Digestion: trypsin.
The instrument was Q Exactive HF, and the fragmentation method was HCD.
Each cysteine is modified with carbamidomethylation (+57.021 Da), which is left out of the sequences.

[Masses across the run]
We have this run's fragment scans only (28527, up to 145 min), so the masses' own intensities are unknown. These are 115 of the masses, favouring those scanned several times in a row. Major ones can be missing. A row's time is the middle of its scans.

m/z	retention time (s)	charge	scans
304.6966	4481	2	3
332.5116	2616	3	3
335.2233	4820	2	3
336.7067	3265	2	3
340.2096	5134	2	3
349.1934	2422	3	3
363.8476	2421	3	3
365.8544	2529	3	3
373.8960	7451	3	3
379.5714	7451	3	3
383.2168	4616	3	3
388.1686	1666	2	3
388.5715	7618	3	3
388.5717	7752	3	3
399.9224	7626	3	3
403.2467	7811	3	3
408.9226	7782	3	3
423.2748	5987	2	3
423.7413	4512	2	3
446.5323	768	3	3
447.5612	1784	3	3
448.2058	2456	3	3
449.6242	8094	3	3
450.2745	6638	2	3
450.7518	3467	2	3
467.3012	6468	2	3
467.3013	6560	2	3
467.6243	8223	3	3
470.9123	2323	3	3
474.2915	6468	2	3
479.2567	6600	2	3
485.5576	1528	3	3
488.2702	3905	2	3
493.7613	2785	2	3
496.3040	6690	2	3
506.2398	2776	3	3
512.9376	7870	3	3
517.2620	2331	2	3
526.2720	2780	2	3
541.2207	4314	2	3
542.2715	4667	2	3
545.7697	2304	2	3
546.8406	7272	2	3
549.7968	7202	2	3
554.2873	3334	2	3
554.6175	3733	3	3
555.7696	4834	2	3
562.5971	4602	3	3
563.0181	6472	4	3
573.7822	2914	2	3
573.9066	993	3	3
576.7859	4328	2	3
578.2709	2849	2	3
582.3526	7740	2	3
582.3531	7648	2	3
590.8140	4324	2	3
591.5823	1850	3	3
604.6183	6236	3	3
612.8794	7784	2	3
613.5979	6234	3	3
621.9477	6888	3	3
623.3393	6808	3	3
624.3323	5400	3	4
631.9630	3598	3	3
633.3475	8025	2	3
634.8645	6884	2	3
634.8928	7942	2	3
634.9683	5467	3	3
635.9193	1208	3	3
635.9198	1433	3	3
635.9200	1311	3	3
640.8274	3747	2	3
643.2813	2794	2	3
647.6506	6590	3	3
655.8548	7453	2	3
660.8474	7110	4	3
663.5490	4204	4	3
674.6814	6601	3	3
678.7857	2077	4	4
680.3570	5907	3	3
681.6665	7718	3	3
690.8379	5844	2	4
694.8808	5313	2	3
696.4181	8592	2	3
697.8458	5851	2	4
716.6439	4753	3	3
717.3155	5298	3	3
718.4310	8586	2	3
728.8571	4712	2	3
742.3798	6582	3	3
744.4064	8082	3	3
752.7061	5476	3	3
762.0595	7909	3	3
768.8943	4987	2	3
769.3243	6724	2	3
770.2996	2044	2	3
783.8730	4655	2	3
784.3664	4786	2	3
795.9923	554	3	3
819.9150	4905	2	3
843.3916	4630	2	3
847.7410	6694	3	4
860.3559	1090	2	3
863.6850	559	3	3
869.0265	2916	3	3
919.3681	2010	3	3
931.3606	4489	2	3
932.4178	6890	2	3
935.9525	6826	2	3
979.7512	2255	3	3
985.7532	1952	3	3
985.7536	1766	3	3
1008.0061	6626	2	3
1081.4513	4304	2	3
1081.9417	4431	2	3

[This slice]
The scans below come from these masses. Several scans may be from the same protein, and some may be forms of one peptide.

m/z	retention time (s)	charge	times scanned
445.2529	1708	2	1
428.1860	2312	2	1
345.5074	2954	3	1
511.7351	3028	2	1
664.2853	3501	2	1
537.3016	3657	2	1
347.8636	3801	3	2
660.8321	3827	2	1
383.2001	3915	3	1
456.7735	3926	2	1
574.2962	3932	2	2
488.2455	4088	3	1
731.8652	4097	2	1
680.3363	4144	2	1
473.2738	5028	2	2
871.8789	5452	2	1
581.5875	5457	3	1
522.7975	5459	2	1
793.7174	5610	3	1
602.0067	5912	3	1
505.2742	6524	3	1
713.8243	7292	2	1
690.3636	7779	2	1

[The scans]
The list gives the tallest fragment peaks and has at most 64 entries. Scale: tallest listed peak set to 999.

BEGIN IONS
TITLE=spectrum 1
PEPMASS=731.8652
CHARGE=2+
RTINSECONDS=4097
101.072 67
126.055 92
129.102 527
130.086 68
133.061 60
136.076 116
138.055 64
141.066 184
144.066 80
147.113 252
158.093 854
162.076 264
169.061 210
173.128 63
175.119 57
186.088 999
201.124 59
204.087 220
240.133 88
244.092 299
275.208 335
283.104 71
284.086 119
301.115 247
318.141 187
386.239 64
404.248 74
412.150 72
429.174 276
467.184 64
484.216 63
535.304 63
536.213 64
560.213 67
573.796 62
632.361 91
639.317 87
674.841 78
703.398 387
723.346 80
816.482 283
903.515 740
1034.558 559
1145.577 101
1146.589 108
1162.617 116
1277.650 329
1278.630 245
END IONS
Call: NADQMSLADIEKK
P(correct): 0.99
Marked peaks: 186.088 b2, 158.093 a2, 903.515 y8, 1034.558 y9, 129.102 y1-H2O, 703.398 y6, 275.208 y2, 1277.650 y11, 244.092 internal-DQ, 816.482 y7, 429.174 b4, 147.113 y1, 301.115 b3, 169.061 b2-NH3, 284.086 b3-NH3, 1162.617 y10, 1146.589 y10-NH3 13C, 1145.577 y10-NH3, 632.361 y5, 639.317 y11^2+, 723.346 parent-NH3^2+, 674.841 y12^2+, 404.248 y3, 412.150 b4-NH3, 283.104 b3-H2O, 130.086 y1-NH3, 560.213 b5, 101.072 imm Q, 386.239 y3-H2O, 173.128 internal-SL-CO, 201.124 internal-SL

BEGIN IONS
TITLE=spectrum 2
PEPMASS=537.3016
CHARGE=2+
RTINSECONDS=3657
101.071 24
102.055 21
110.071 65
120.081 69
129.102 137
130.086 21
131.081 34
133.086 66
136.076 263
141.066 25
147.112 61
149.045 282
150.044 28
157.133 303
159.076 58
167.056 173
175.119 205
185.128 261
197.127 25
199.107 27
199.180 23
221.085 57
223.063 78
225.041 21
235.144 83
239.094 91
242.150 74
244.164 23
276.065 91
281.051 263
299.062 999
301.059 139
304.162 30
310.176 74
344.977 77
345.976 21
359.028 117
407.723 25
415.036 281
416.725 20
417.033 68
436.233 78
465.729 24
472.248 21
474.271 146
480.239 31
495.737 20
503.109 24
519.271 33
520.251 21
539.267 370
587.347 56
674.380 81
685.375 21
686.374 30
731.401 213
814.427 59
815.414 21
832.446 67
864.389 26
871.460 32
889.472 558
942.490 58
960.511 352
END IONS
Call: IAGTGSLGLER
P(correct): 0.99
Marked peaks: 889.472 y9, 960.511 y10, 157.133 a2, 185.128 b2, 731.401 y7, 175.119 y1, 474.271 y4, 674.380 y6, 436.233 y9-H2O^2+, 242.150 b3, 832.446 y8, 814.427 y8-H2O, 942.490 y10-H2O, 587.347 y5, 871.460 y9-H2O, 304.162 y2, 407.723 y8-H2O^2+, 815.414 y8-NH3, 472.248 y10-NH3^2+, 102.055 imm E, 416.725 y8^2+

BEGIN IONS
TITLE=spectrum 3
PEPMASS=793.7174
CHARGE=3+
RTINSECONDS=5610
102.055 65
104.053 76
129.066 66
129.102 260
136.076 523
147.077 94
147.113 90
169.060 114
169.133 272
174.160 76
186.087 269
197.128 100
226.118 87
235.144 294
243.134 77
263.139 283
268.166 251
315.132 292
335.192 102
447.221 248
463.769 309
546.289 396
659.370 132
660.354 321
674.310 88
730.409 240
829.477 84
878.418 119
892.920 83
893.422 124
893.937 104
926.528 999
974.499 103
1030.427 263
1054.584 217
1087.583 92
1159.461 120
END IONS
Call: VYTDAAAMEQDGAGAPVAIVGENK picked at isotope +2
P(correct): 0.90
Marked peaks: 926.528 y9, 136.076 imm Y, 546.289 y5, 463.769 y9^2+, 235.144 a2, 263.139 b2, 169.133 internal-PV-CO, 186.087 internal-GAG, 129.102 y1-H2O, 268.166 internal-APV, 447.221 y4, 730.409 y7, 1054.584 y11, 659.370 y6, 197.128 internal-PV, 147.113 y1, 674.310 b7-H2O, 226.118 internal-GAP, 829.477 y8, 104.053 imm M, 129.066 internal-GA, 102.055 imm E

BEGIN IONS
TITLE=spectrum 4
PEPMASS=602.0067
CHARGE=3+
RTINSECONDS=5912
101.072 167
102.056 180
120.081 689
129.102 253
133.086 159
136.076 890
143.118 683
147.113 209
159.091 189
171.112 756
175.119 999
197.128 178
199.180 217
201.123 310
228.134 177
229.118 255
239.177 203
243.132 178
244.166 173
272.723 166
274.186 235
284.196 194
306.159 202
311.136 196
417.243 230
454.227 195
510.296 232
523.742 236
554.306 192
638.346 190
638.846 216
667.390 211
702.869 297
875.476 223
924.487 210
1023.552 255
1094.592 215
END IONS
Call: VAIVQQAAVQELHIER
P(correct): 0.99
Marked peaks: 175.119 y1, 171.112 b2, 143.118 a2, 702.869 y12-NH3^2+, 1023.552 y8, 417.243 y3, 638.846 y11-H2O^2+ 13C, 1094.592 y9, 667.390 y5, 924.487 y7, 284.196 b3, 554.306 y4, 638.346 y11-H2O^2+, 102.056 imm E, 243.132 internal-EL, 228.134 internal-VQ, 101.072 imm Q

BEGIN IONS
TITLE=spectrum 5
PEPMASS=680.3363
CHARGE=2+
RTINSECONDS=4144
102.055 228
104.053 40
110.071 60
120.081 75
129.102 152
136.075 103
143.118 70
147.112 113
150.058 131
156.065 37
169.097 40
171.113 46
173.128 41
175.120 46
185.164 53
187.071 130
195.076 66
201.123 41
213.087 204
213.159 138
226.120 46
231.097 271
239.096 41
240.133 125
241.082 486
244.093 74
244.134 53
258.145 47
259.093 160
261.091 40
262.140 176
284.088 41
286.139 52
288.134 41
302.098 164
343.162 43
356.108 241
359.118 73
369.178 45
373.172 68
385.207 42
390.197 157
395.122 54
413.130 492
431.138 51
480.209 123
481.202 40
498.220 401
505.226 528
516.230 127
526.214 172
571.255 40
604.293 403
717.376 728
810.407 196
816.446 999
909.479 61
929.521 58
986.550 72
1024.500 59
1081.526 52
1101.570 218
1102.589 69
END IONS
Call: EEDGIVLVDQDK
P(correct): 0.99
Marked peaks: 816.446 y7, 717.376 y6, 505.226 y4, 413.130 b4-H2O, 241.082 b2-H2O, 604.293 y5, 231.097 a2, 356.108 b3-H2O, 102.055 a1, 1101.570 y10, 262.140 y2, 526.214 b5-H2O, 302.098 internal-EDG, 259.093 b2, 390.197 y3, 129.102 y1-H2O, 213.159 internal-IV, 147.112 y1, 244.093 internal-DQ, 359.118 internal-DQD, 986.550 y9, 143.118 internal-GI-CO, 373.172 y3-NH3, 929.521 y8, 185.164 internal-IV-CO, 244.134 y2-H2O, 286.139 internal-DGI, 431.138 b4, 171.113 internal-GI, 343.162 internal-VDQ, 385.207 internal-DGIV, 284.088 internal-EDG-H2O

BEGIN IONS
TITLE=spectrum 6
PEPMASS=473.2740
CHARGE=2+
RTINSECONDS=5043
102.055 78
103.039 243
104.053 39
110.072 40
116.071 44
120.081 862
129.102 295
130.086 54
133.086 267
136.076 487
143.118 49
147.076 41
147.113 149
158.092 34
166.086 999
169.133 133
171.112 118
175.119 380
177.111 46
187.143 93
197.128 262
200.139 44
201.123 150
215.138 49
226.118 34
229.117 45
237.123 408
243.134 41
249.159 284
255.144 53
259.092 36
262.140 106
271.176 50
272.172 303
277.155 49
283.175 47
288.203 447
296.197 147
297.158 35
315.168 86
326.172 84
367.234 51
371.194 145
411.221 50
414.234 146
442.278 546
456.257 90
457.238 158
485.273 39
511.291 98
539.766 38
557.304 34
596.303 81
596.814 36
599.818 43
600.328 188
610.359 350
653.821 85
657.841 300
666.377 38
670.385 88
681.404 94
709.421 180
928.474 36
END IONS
Call: AKDVPVVAF
P(correct): 0.99
Marked peaks: 166.086 y1, 120.081 imm F, 237.123 y2, 610.359 b6, 709.421 b7, 296.197 internal-VPV, 414.234 b4, 511.291 b5, 315.168 b3, 367.234 internal-PVVA, 411.221 internal-DVPV, 200.139 b2, 297.158 b3-H2O

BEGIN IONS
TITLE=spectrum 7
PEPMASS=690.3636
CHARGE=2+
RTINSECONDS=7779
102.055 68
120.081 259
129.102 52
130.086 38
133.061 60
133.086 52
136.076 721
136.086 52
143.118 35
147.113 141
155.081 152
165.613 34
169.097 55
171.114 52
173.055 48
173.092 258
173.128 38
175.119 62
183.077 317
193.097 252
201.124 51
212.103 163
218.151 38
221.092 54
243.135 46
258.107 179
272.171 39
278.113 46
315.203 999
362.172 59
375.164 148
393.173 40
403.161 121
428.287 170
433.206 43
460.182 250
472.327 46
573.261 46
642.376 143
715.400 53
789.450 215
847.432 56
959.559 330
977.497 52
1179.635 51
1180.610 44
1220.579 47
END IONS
Call: EAGYGLFDVLPAK
P(correct): 0.99
Marked peaks: 315.203 y3, 136.076 imm Y, 959.559 y9, 183.077 b2-H2O, 120.081 imm F, 173.092 a2, 193.097 internal-GY-CO, 460.182 b5-H2O, 789.450 y7, 258.107 b3, 428.287 y4, 642.376 y6, 147.113 y1, 403.161 b4-H2O, 102.055 a1, 362.172 internal-FDV, 169.097 internal-PA, 221.092 internal-GY, 171.114 internal-GL, 129.102 y1-H2O, 201.124 y2-NH3, 1179.635 y11, 573.261 b6-H2O, 278.113 internal-GYG, 433.206 internal-GLFD, 218.151 y2, 130.086 y1-NH3, 143.118 internal-GL-CO

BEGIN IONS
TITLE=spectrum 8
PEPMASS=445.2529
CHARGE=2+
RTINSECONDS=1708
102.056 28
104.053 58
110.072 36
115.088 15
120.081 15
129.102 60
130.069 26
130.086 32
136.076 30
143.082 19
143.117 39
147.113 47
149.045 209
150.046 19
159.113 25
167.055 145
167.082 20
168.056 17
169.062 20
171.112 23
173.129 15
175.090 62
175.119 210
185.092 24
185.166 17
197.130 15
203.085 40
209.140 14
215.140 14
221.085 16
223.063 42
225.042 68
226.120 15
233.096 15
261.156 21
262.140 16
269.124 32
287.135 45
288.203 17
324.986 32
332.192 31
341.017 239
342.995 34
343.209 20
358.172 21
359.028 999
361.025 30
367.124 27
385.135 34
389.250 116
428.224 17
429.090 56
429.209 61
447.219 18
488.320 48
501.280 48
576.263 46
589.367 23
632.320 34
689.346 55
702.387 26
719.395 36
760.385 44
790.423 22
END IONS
Call: VATTDLAAK
P(correct): 0.90
Marked peaks: 129.102 y1-H2O, 147.113 y1, 143.117 a2, 719.395 y7, 130.086 y1-NH3, 171.112 b2, 790.423 y8

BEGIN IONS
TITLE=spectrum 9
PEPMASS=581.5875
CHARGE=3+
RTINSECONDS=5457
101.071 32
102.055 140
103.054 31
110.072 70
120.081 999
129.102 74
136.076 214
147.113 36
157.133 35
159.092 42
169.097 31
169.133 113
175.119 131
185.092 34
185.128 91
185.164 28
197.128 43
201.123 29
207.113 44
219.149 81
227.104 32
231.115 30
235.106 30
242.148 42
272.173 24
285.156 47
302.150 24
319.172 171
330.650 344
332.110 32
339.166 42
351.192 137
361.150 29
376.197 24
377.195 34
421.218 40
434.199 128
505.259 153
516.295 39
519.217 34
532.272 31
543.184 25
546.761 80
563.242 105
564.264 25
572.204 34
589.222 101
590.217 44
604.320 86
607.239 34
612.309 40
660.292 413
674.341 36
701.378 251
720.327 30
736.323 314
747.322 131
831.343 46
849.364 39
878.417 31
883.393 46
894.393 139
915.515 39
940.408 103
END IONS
Call: QFTDDIEFSPEDGSR
P(correct): 0.99
Marked peaks: 120.081 imm F, 660.292 y6, 330.650 y6^2+, 319.172 y3, 102.055 imm E, 894.393 y8, 747.322 y7, 175.119 y1, 434.199 y4, 563.242 y5, 589.222 b5-H2O, 831.343 b7-H2O, 590.217 b5-NH3, 207.113 internal-FS-CO, 849.364 b7, 607.239 b5, 185.092 internal-SP, 332.110 internal-TDD, 227.104 internal-PE, 101.071 a1, 720.327 b6, 235.106 internal-FS, 302.150 y3-NH3

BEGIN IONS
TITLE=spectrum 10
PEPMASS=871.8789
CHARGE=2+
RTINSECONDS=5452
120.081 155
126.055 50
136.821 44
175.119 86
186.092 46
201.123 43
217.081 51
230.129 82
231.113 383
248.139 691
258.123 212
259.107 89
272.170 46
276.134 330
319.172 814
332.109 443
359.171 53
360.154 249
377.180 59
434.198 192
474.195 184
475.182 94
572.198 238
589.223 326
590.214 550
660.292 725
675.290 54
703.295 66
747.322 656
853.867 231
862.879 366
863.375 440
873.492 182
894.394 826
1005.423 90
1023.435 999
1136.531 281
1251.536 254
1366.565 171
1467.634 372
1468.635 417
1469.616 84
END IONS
The same neutral mass as scan 9, at another charge and at about the same time. Shared peaks include that scan's y1, y3, y4, y6, y7 and y8.
Call: QFTDDIEFSPEDGSR
P(correct): 0.99
Marked peaks: 1023.435 y9, 894.394 y8, 319.172 y3, 660.292 y6, 248.139 a2, 747.322 y7, 590.214 b5-NH3, 332.109 internal-TDD, 863.375 parent-H2O^2+ 13C, 1468.635 y13 13C, 1467.634 y13, 862.879 parent-H2O^2+, 276.134 b2, 589.223 b5-H2O, 1136.531 y10, 1251.536 y11, 360.154 b3-NH3, 258.123 b2-H2O, 434.198 y4, 474.195 b4-H2O, 1366.565 y12, 120.081 imm F, 475.182 b4-NH3, 1005.423 y9-H2O, 259.107 b2-NH3, 175.119 y1, 703.295 b6-NH3, 377.180 b3, 359.171 b3-H2O, 217.081 internal-TD

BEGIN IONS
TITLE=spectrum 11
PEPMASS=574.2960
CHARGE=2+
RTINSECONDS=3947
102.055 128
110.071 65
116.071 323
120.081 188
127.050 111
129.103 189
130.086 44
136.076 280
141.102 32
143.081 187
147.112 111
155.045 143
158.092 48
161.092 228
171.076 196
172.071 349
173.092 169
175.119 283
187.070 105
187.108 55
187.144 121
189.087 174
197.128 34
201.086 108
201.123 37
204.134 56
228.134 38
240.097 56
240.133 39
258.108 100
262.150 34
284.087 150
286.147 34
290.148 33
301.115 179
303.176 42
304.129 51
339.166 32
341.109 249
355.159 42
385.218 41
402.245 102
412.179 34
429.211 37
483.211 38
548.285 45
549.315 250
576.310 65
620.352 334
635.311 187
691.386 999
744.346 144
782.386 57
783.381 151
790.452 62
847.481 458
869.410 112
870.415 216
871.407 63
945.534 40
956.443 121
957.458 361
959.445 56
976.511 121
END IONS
Call: GNEGVAAFVQR
P(correct): 0.99
Marked peaks: 691.386 y6, 847.481 y8, 172.071 b2, 620.352 y5, 175.119 y1, 549.315 y4, 341.109 b4-NH3, 120.081 imm F, 143.081 internal-AA, 301.115 b3, 284.087 b3-NH3, 155.045 b2-NH3, 102.055 imm E, 956.443 b10-NH3, 976.511 y9, 187.070 internal-EG, 402.245 y3, 790.452 y7, 158.092 y1-NH3, 303.176 y2, 385.218 y3-NH3, 228.134 internal-VQ, 286.147 y2-NH3, 290.148 internal-AAF

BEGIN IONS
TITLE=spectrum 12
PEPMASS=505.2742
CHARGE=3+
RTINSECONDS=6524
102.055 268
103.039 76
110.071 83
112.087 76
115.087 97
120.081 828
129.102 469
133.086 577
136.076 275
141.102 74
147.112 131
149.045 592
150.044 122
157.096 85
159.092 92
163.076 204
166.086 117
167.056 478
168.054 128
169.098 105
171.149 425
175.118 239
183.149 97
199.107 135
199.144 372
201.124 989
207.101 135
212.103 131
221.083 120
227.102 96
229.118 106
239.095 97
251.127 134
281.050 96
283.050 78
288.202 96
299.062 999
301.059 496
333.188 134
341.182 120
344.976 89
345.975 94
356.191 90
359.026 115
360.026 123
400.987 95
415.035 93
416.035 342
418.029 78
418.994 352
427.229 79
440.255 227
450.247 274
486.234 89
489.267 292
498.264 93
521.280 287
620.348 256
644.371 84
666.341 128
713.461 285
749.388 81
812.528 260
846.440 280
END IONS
Call: DLPATAVPEVAFAGR
P(correct): 0.98
Marked peaks: 201.124 a2, 120.081 imm F, 521.280 y5, 846.440 y8, 450.247 y4, 102.055 imm E, 620.348 y6, 175.118 y1, 341.182 internal-PATA, 229.118 b2, 498.264 b5, 749.388 y7, 112.087 imm R-NH3

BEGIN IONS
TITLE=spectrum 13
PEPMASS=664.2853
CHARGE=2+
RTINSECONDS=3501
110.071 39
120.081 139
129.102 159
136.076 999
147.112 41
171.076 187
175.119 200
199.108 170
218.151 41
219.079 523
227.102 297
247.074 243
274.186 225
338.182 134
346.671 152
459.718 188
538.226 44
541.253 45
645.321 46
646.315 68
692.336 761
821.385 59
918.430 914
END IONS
Call: DMYPEPQEYR
P(correct): 0.99
Marked peaks: 136.076 imm Y, 918.430 y7, 692.336 y5, 219.079 a2, 227.102 internal-PE, 247.074 b2, 175.119 y1, 459.718 y7^2+, 199.108 internal-PE-CO, 346.671 y5^2+, 338.182 y2, 821.385 y6, 541.253 y8^2+

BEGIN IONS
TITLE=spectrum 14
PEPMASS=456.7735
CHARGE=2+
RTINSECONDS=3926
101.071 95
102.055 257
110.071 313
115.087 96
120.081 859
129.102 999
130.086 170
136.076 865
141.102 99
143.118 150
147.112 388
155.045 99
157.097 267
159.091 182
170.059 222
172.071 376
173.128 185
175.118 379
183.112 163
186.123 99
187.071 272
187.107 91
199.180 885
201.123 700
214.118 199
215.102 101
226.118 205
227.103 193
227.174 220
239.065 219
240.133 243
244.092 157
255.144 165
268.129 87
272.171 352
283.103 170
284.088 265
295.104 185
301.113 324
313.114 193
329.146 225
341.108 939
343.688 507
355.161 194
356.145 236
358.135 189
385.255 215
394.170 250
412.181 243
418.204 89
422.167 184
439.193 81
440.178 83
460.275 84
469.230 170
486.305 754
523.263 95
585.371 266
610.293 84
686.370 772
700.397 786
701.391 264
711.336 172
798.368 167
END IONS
Call: LIPEELAK
P(correct): 0.75
Next best: none of these, 0.25
Marked peaks: 129.102 y1-H2O, 199.180 a2, 686.370 y6, 201.123 y2-NH3, 343.688 y6^2+, 147.112 y1, 102.055 imm E, 356.145 internal-PEE, 227.174 b2, 469.230 internal-IPEE, 130.086 y1-NH3, 460.275 y4

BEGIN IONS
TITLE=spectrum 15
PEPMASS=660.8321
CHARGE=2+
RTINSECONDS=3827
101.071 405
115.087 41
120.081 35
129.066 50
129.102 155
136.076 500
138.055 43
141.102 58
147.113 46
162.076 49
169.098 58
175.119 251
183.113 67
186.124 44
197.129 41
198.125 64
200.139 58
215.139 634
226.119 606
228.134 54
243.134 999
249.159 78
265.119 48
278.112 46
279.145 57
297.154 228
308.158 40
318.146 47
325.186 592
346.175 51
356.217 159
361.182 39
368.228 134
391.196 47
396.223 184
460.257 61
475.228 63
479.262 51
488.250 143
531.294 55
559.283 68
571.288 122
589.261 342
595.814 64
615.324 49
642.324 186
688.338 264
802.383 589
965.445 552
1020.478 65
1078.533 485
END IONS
Call: IELYNVNNGER
P(correct): 0.99
Marked peaks: 243.134 b2, 215.139 a2, 802.383 y7, 965.445 y8, 136.076 imm Y, 1078.533 y9, 589.261 y5, 688.338 y6, 175.119 y1, 356.217 b3, 475.228 y4, 615.324 b5-H2O, 391.196 internal-LYN, 278.112 internal-YN, 361.182 y3

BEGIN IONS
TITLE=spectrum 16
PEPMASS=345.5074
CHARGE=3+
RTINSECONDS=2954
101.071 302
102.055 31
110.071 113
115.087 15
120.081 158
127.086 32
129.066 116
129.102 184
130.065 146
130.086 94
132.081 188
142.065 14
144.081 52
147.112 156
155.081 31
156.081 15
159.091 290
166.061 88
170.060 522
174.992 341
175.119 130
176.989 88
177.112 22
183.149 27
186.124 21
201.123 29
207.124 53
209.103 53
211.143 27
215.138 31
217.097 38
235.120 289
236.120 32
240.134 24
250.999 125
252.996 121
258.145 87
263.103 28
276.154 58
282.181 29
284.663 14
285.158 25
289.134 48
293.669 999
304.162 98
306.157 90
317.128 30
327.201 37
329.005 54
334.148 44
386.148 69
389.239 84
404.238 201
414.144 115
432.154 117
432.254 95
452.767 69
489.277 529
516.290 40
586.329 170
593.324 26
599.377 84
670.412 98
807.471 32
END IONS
Call: WFDPGKER
P(correct): 0.99
Marked peaks: 293.669 y5^2+, 489.277 y4, 159.091 imm W, 586.329 y5, 120.081 imm F, 175.119 y1, 304.162 y2, 432.254 y3, 306.157 a2, 102.055 imm E, 285.158 y5-NH3^2+, 284.663 y5-H2O^2+

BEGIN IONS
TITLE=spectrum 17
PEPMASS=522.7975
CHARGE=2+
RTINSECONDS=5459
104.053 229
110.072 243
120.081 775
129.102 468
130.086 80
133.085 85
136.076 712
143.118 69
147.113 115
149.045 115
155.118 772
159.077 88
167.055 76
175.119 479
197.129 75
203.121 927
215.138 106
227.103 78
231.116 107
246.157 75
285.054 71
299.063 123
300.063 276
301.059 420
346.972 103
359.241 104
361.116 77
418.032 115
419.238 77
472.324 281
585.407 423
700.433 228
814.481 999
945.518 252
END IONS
Call: VMNDLLLAR
P(correct): 0.99
Marked peaks: 814.481 y7, 203.121 a2, 175.119 y1, 585.407 y5, 472.324 y4, 945.518 y8, 104.053 imm M, 700.433 y6, 231.116 b2, 359.241 y3, 361.116 internal-MND, 246.157 y2

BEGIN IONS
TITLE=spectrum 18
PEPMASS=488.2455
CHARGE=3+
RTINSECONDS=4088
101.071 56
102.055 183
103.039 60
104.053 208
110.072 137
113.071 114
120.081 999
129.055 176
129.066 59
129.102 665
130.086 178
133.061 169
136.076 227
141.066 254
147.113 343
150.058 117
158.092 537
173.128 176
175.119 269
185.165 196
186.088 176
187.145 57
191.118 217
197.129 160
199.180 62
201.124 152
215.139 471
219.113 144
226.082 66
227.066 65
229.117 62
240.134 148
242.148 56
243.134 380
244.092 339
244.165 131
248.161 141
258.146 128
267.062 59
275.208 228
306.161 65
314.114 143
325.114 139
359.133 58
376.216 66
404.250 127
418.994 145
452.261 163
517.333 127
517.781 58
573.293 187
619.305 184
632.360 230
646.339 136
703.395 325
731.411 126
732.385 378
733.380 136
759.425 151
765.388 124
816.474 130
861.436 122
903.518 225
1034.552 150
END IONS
Same neutral mass as scan 1, at another charge and at about the same time. Recurring here: that scan's y1, y2, y3, y5, y6, y7, y8 and y9.
Call: NADQMSLADIEKK
P(correct): 0.99
Marked peaks: 129.102 y1-H2O, 158.092 a2, 147.113 y1, 703.395 y6, 632.360 y5, 275.208 y2, 903.518 y8, 104.053 imm M, 573.293 y10-NH3^2+, 102.055 imm E, 130.086 y1-NH3, 186.088 b2, 452.261 y8^2+, 1034.552 y9, 816.474 y7, 404.250 y3, 517.333 y4, 517.781 y9^2+, 101.071 imm Q

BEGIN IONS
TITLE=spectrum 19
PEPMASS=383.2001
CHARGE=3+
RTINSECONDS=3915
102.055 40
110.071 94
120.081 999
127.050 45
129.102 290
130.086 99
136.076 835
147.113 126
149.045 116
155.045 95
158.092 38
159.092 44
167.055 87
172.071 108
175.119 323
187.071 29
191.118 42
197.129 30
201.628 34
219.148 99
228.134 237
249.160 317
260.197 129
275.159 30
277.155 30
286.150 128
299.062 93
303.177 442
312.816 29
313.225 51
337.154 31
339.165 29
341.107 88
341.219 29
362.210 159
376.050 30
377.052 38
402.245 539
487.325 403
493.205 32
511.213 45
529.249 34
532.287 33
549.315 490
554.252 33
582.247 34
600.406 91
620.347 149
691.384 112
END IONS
Same neutral mass as scan 11, at another charge. The peaks in common include scan 11's b2, y1, y2, y3, y4, y5 and y6.
Call: GNEGVAAFVQR
P(correct): 0.99
Marked peaks: 120.081 imm F, 402.245 y3, 549.315 y4, 303.177 y2, 175.119 y1, 228.134 internal-VQ, 620.347 y5, 286.150 y2-NH3, 691.384 y6, 172.071 b2, 155.045 b2-NH3, 341.107 b4-NH3, 511.213 b6-NH3, 102.055 imm E, 158.092 y1-NH3, 582.247 b7-NH3, 201.628 y3^2+, 532.287 y4-NH3, 275.159 y4^2+, 187.071 internal-EG

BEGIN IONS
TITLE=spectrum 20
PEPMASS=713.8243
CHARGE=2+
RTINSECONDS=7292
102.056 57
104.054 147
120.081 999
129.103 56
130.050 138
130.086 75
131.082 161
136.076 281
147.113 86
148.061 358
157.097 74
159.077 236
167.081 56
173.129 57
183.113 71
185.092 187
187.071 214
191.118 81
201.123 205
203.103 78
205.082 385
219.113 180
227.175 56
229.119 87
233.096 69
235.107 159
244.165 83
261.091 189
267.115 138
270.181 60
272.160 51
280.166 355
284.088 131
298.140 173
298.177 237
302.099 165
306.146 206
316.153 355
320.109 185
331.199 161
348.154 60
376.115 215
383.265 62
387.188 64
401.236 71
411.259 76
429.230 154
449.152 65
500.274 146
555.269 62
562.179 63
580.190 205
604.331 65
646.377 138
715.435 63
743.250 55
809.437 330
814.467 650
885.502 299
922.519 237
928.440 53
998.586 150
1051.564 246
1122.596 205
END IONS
Call: TTPSIIAYMEDGE
P(correct): 0.99
Marked peaks: 205.082 y2, 148.061 y1, 280.166 internal-PSI-H2O, 136.076 imm Y, 298.177 internal-PSI, 376.115 internal-MED, 187.071 y2-H2O, 580.190 y5, 185.092 b2-H2O, 320.109 y3, 302.099 y3-H2O, 104.054 imm M, 500.274 b5, 130.050 y1-H2O, 203.103 b2, 411.259 internal-PSII, 449.152 y4, 387.188 b4, 562.179 y5-H2O, 102.056 imm E, 743.250 y6, 272.160 a3

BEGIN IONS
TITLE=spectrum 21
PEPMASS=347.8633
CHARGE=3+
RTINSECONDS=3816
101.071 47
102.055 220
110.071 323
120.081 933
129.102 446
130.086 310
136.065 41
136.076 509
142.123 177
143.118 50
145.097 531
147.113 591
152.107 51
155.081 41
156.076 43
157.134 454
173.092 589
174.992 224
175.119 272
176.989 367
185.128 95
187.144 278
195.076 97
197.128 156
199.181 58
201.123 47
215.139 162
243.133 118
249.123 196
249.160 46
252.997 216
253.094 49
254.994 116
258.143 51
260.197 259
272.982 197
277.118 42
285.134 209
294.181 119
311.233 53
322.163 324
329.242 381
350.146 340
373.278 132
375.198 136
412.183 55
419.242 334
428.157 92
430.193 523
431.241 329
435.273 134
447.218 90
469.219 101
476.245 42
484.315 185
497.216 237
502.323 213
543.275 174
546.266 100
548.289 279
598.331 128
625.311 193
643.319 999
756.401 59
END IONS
Call: ITAIPDHFK
P(correct): 0.99
Marked peaks: 643.319 y5, 120.081 imm F, 147.113 y1, 129.102 y1-H2O, 350.146 internal-PDH, 431.241 y3, 322.163 y5^2+, 110.071 imm H, 130.086 y1-NH3, 187.144 a2, 497.216 internal-PDHF, 625.311 y5-H2O, 215.139 b2, 197.128 b2-H2O, 294.181 y2, 546.266 y4, 756.401 y6

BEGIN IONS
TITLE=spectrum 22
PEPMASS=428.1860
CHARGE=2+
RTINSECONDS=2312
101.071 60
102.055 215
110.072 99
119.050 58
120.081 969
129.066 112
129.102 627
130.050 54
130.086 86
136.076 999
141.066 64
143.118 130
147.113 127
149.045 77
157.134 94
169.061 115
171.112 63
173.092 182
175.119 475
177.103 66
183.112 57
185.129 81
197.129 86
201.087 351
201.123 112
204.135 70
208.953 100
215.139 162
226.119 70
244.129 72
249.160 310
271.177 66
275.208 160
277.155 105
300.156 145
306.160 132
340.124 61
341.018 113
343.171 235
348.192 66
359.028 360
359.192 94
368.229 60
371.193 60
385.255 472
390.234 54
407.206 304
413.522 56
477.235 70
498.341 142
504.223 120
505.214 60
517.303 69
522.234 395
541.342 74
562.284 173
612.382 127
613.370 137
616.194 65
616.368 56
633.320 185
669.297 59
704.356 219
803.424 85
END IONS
Call: EGFDTMR
P(correct): 0.99
Marked peaks: 120.081 imm F, 175.119 y1, 522.234 y4, 407.206 y3, 102.055 a1, 306.160 y2, 504.223 y4-H2O, 169.061 b2-H2O, 669.297 y5

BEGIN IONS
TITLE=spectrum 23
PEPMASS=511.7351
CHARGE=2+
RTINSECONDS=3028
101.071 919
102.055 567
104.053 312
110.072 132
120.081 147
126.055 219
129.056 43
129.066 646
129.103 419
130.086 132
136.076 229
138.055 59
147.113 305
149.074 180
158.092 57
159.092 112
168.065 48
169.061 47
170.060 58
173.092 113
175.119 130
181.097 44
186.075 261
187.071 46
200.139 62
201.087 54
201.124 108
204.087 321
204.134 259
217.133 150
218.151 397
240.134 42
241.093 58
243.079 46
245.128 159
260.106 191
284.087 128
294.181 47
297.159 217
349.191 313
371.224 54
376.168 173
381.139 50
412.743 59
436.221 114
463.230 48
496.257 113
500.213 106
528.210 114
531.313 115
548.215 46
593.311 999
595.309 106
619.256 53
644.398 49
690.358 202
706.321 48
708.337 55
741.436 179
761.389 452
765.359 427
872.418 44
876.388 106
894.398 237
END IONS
Call: GAEGDPFMAK
P(correct): 0.99
Marked peaks: 593.311 y5, 101.071 a2, 129.066 b2, 102.055 imm E, 765.359 y7, 129.103 y1-H2O, 218.151 y2, 349.191 y3, 104.053 imm M, 147.113 y1, 894.398 y8, 297.159 y5^2+, 376.168 internal-PFM, 245.128 internal-PF, 217.133 internal-PF-CO, 120.081 imm F, 130.086 y1-NH3, 496.257 y4, 173.092 internal-AE-CO, 201.124 y2-NH3, 876.388 y8-H2O, 200.139 y2-H2O, 708.337 y6, 201.087 internal-AE, 169.061 internal-EG-H2O, 187.071 internal-EG

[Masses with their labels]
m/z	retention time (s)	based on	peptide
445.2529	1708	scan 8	VATTDLAAK
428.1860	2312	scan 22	EGFDTMR
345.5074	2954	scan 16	WFDPGKER
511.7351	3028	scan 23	GAEGDPFMAK
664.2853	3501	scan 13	DMYPEPQEYR
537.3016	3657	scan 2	IAGTGSLGLER
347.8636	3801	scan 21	ITAIPDHFK
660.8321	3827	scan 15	IELYNVNNGER
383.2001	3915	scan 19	GNEGVAAFVQR
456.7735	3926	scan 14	LIPEELAK (uncertain)
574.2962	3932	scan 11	GNEGVAAFVQR
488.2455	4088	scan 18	NADQMSLADIEKK
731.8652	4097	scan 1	NADQMSLADIEKK
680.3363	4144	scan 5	EEDGIVLVDQDK
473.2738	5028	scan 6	AKDVPVVAF
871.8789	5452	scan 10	QFTDDIEFSPEDGSR
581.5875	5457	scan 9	QFTDDIEFSPEDGSR
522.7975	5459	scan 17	VMNDLLLAR
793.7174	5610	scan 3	VYTDAAAMEQDGAGAPVAIVGENK picked at isotope +2
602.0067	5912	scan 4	VAIVQQAAVQELHIER
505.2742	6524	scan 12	DLPATAVPEVAFAGR
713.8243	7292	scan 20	TTPSIIAYMEDGE
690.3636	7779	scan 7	EAGYGLFDVLPAK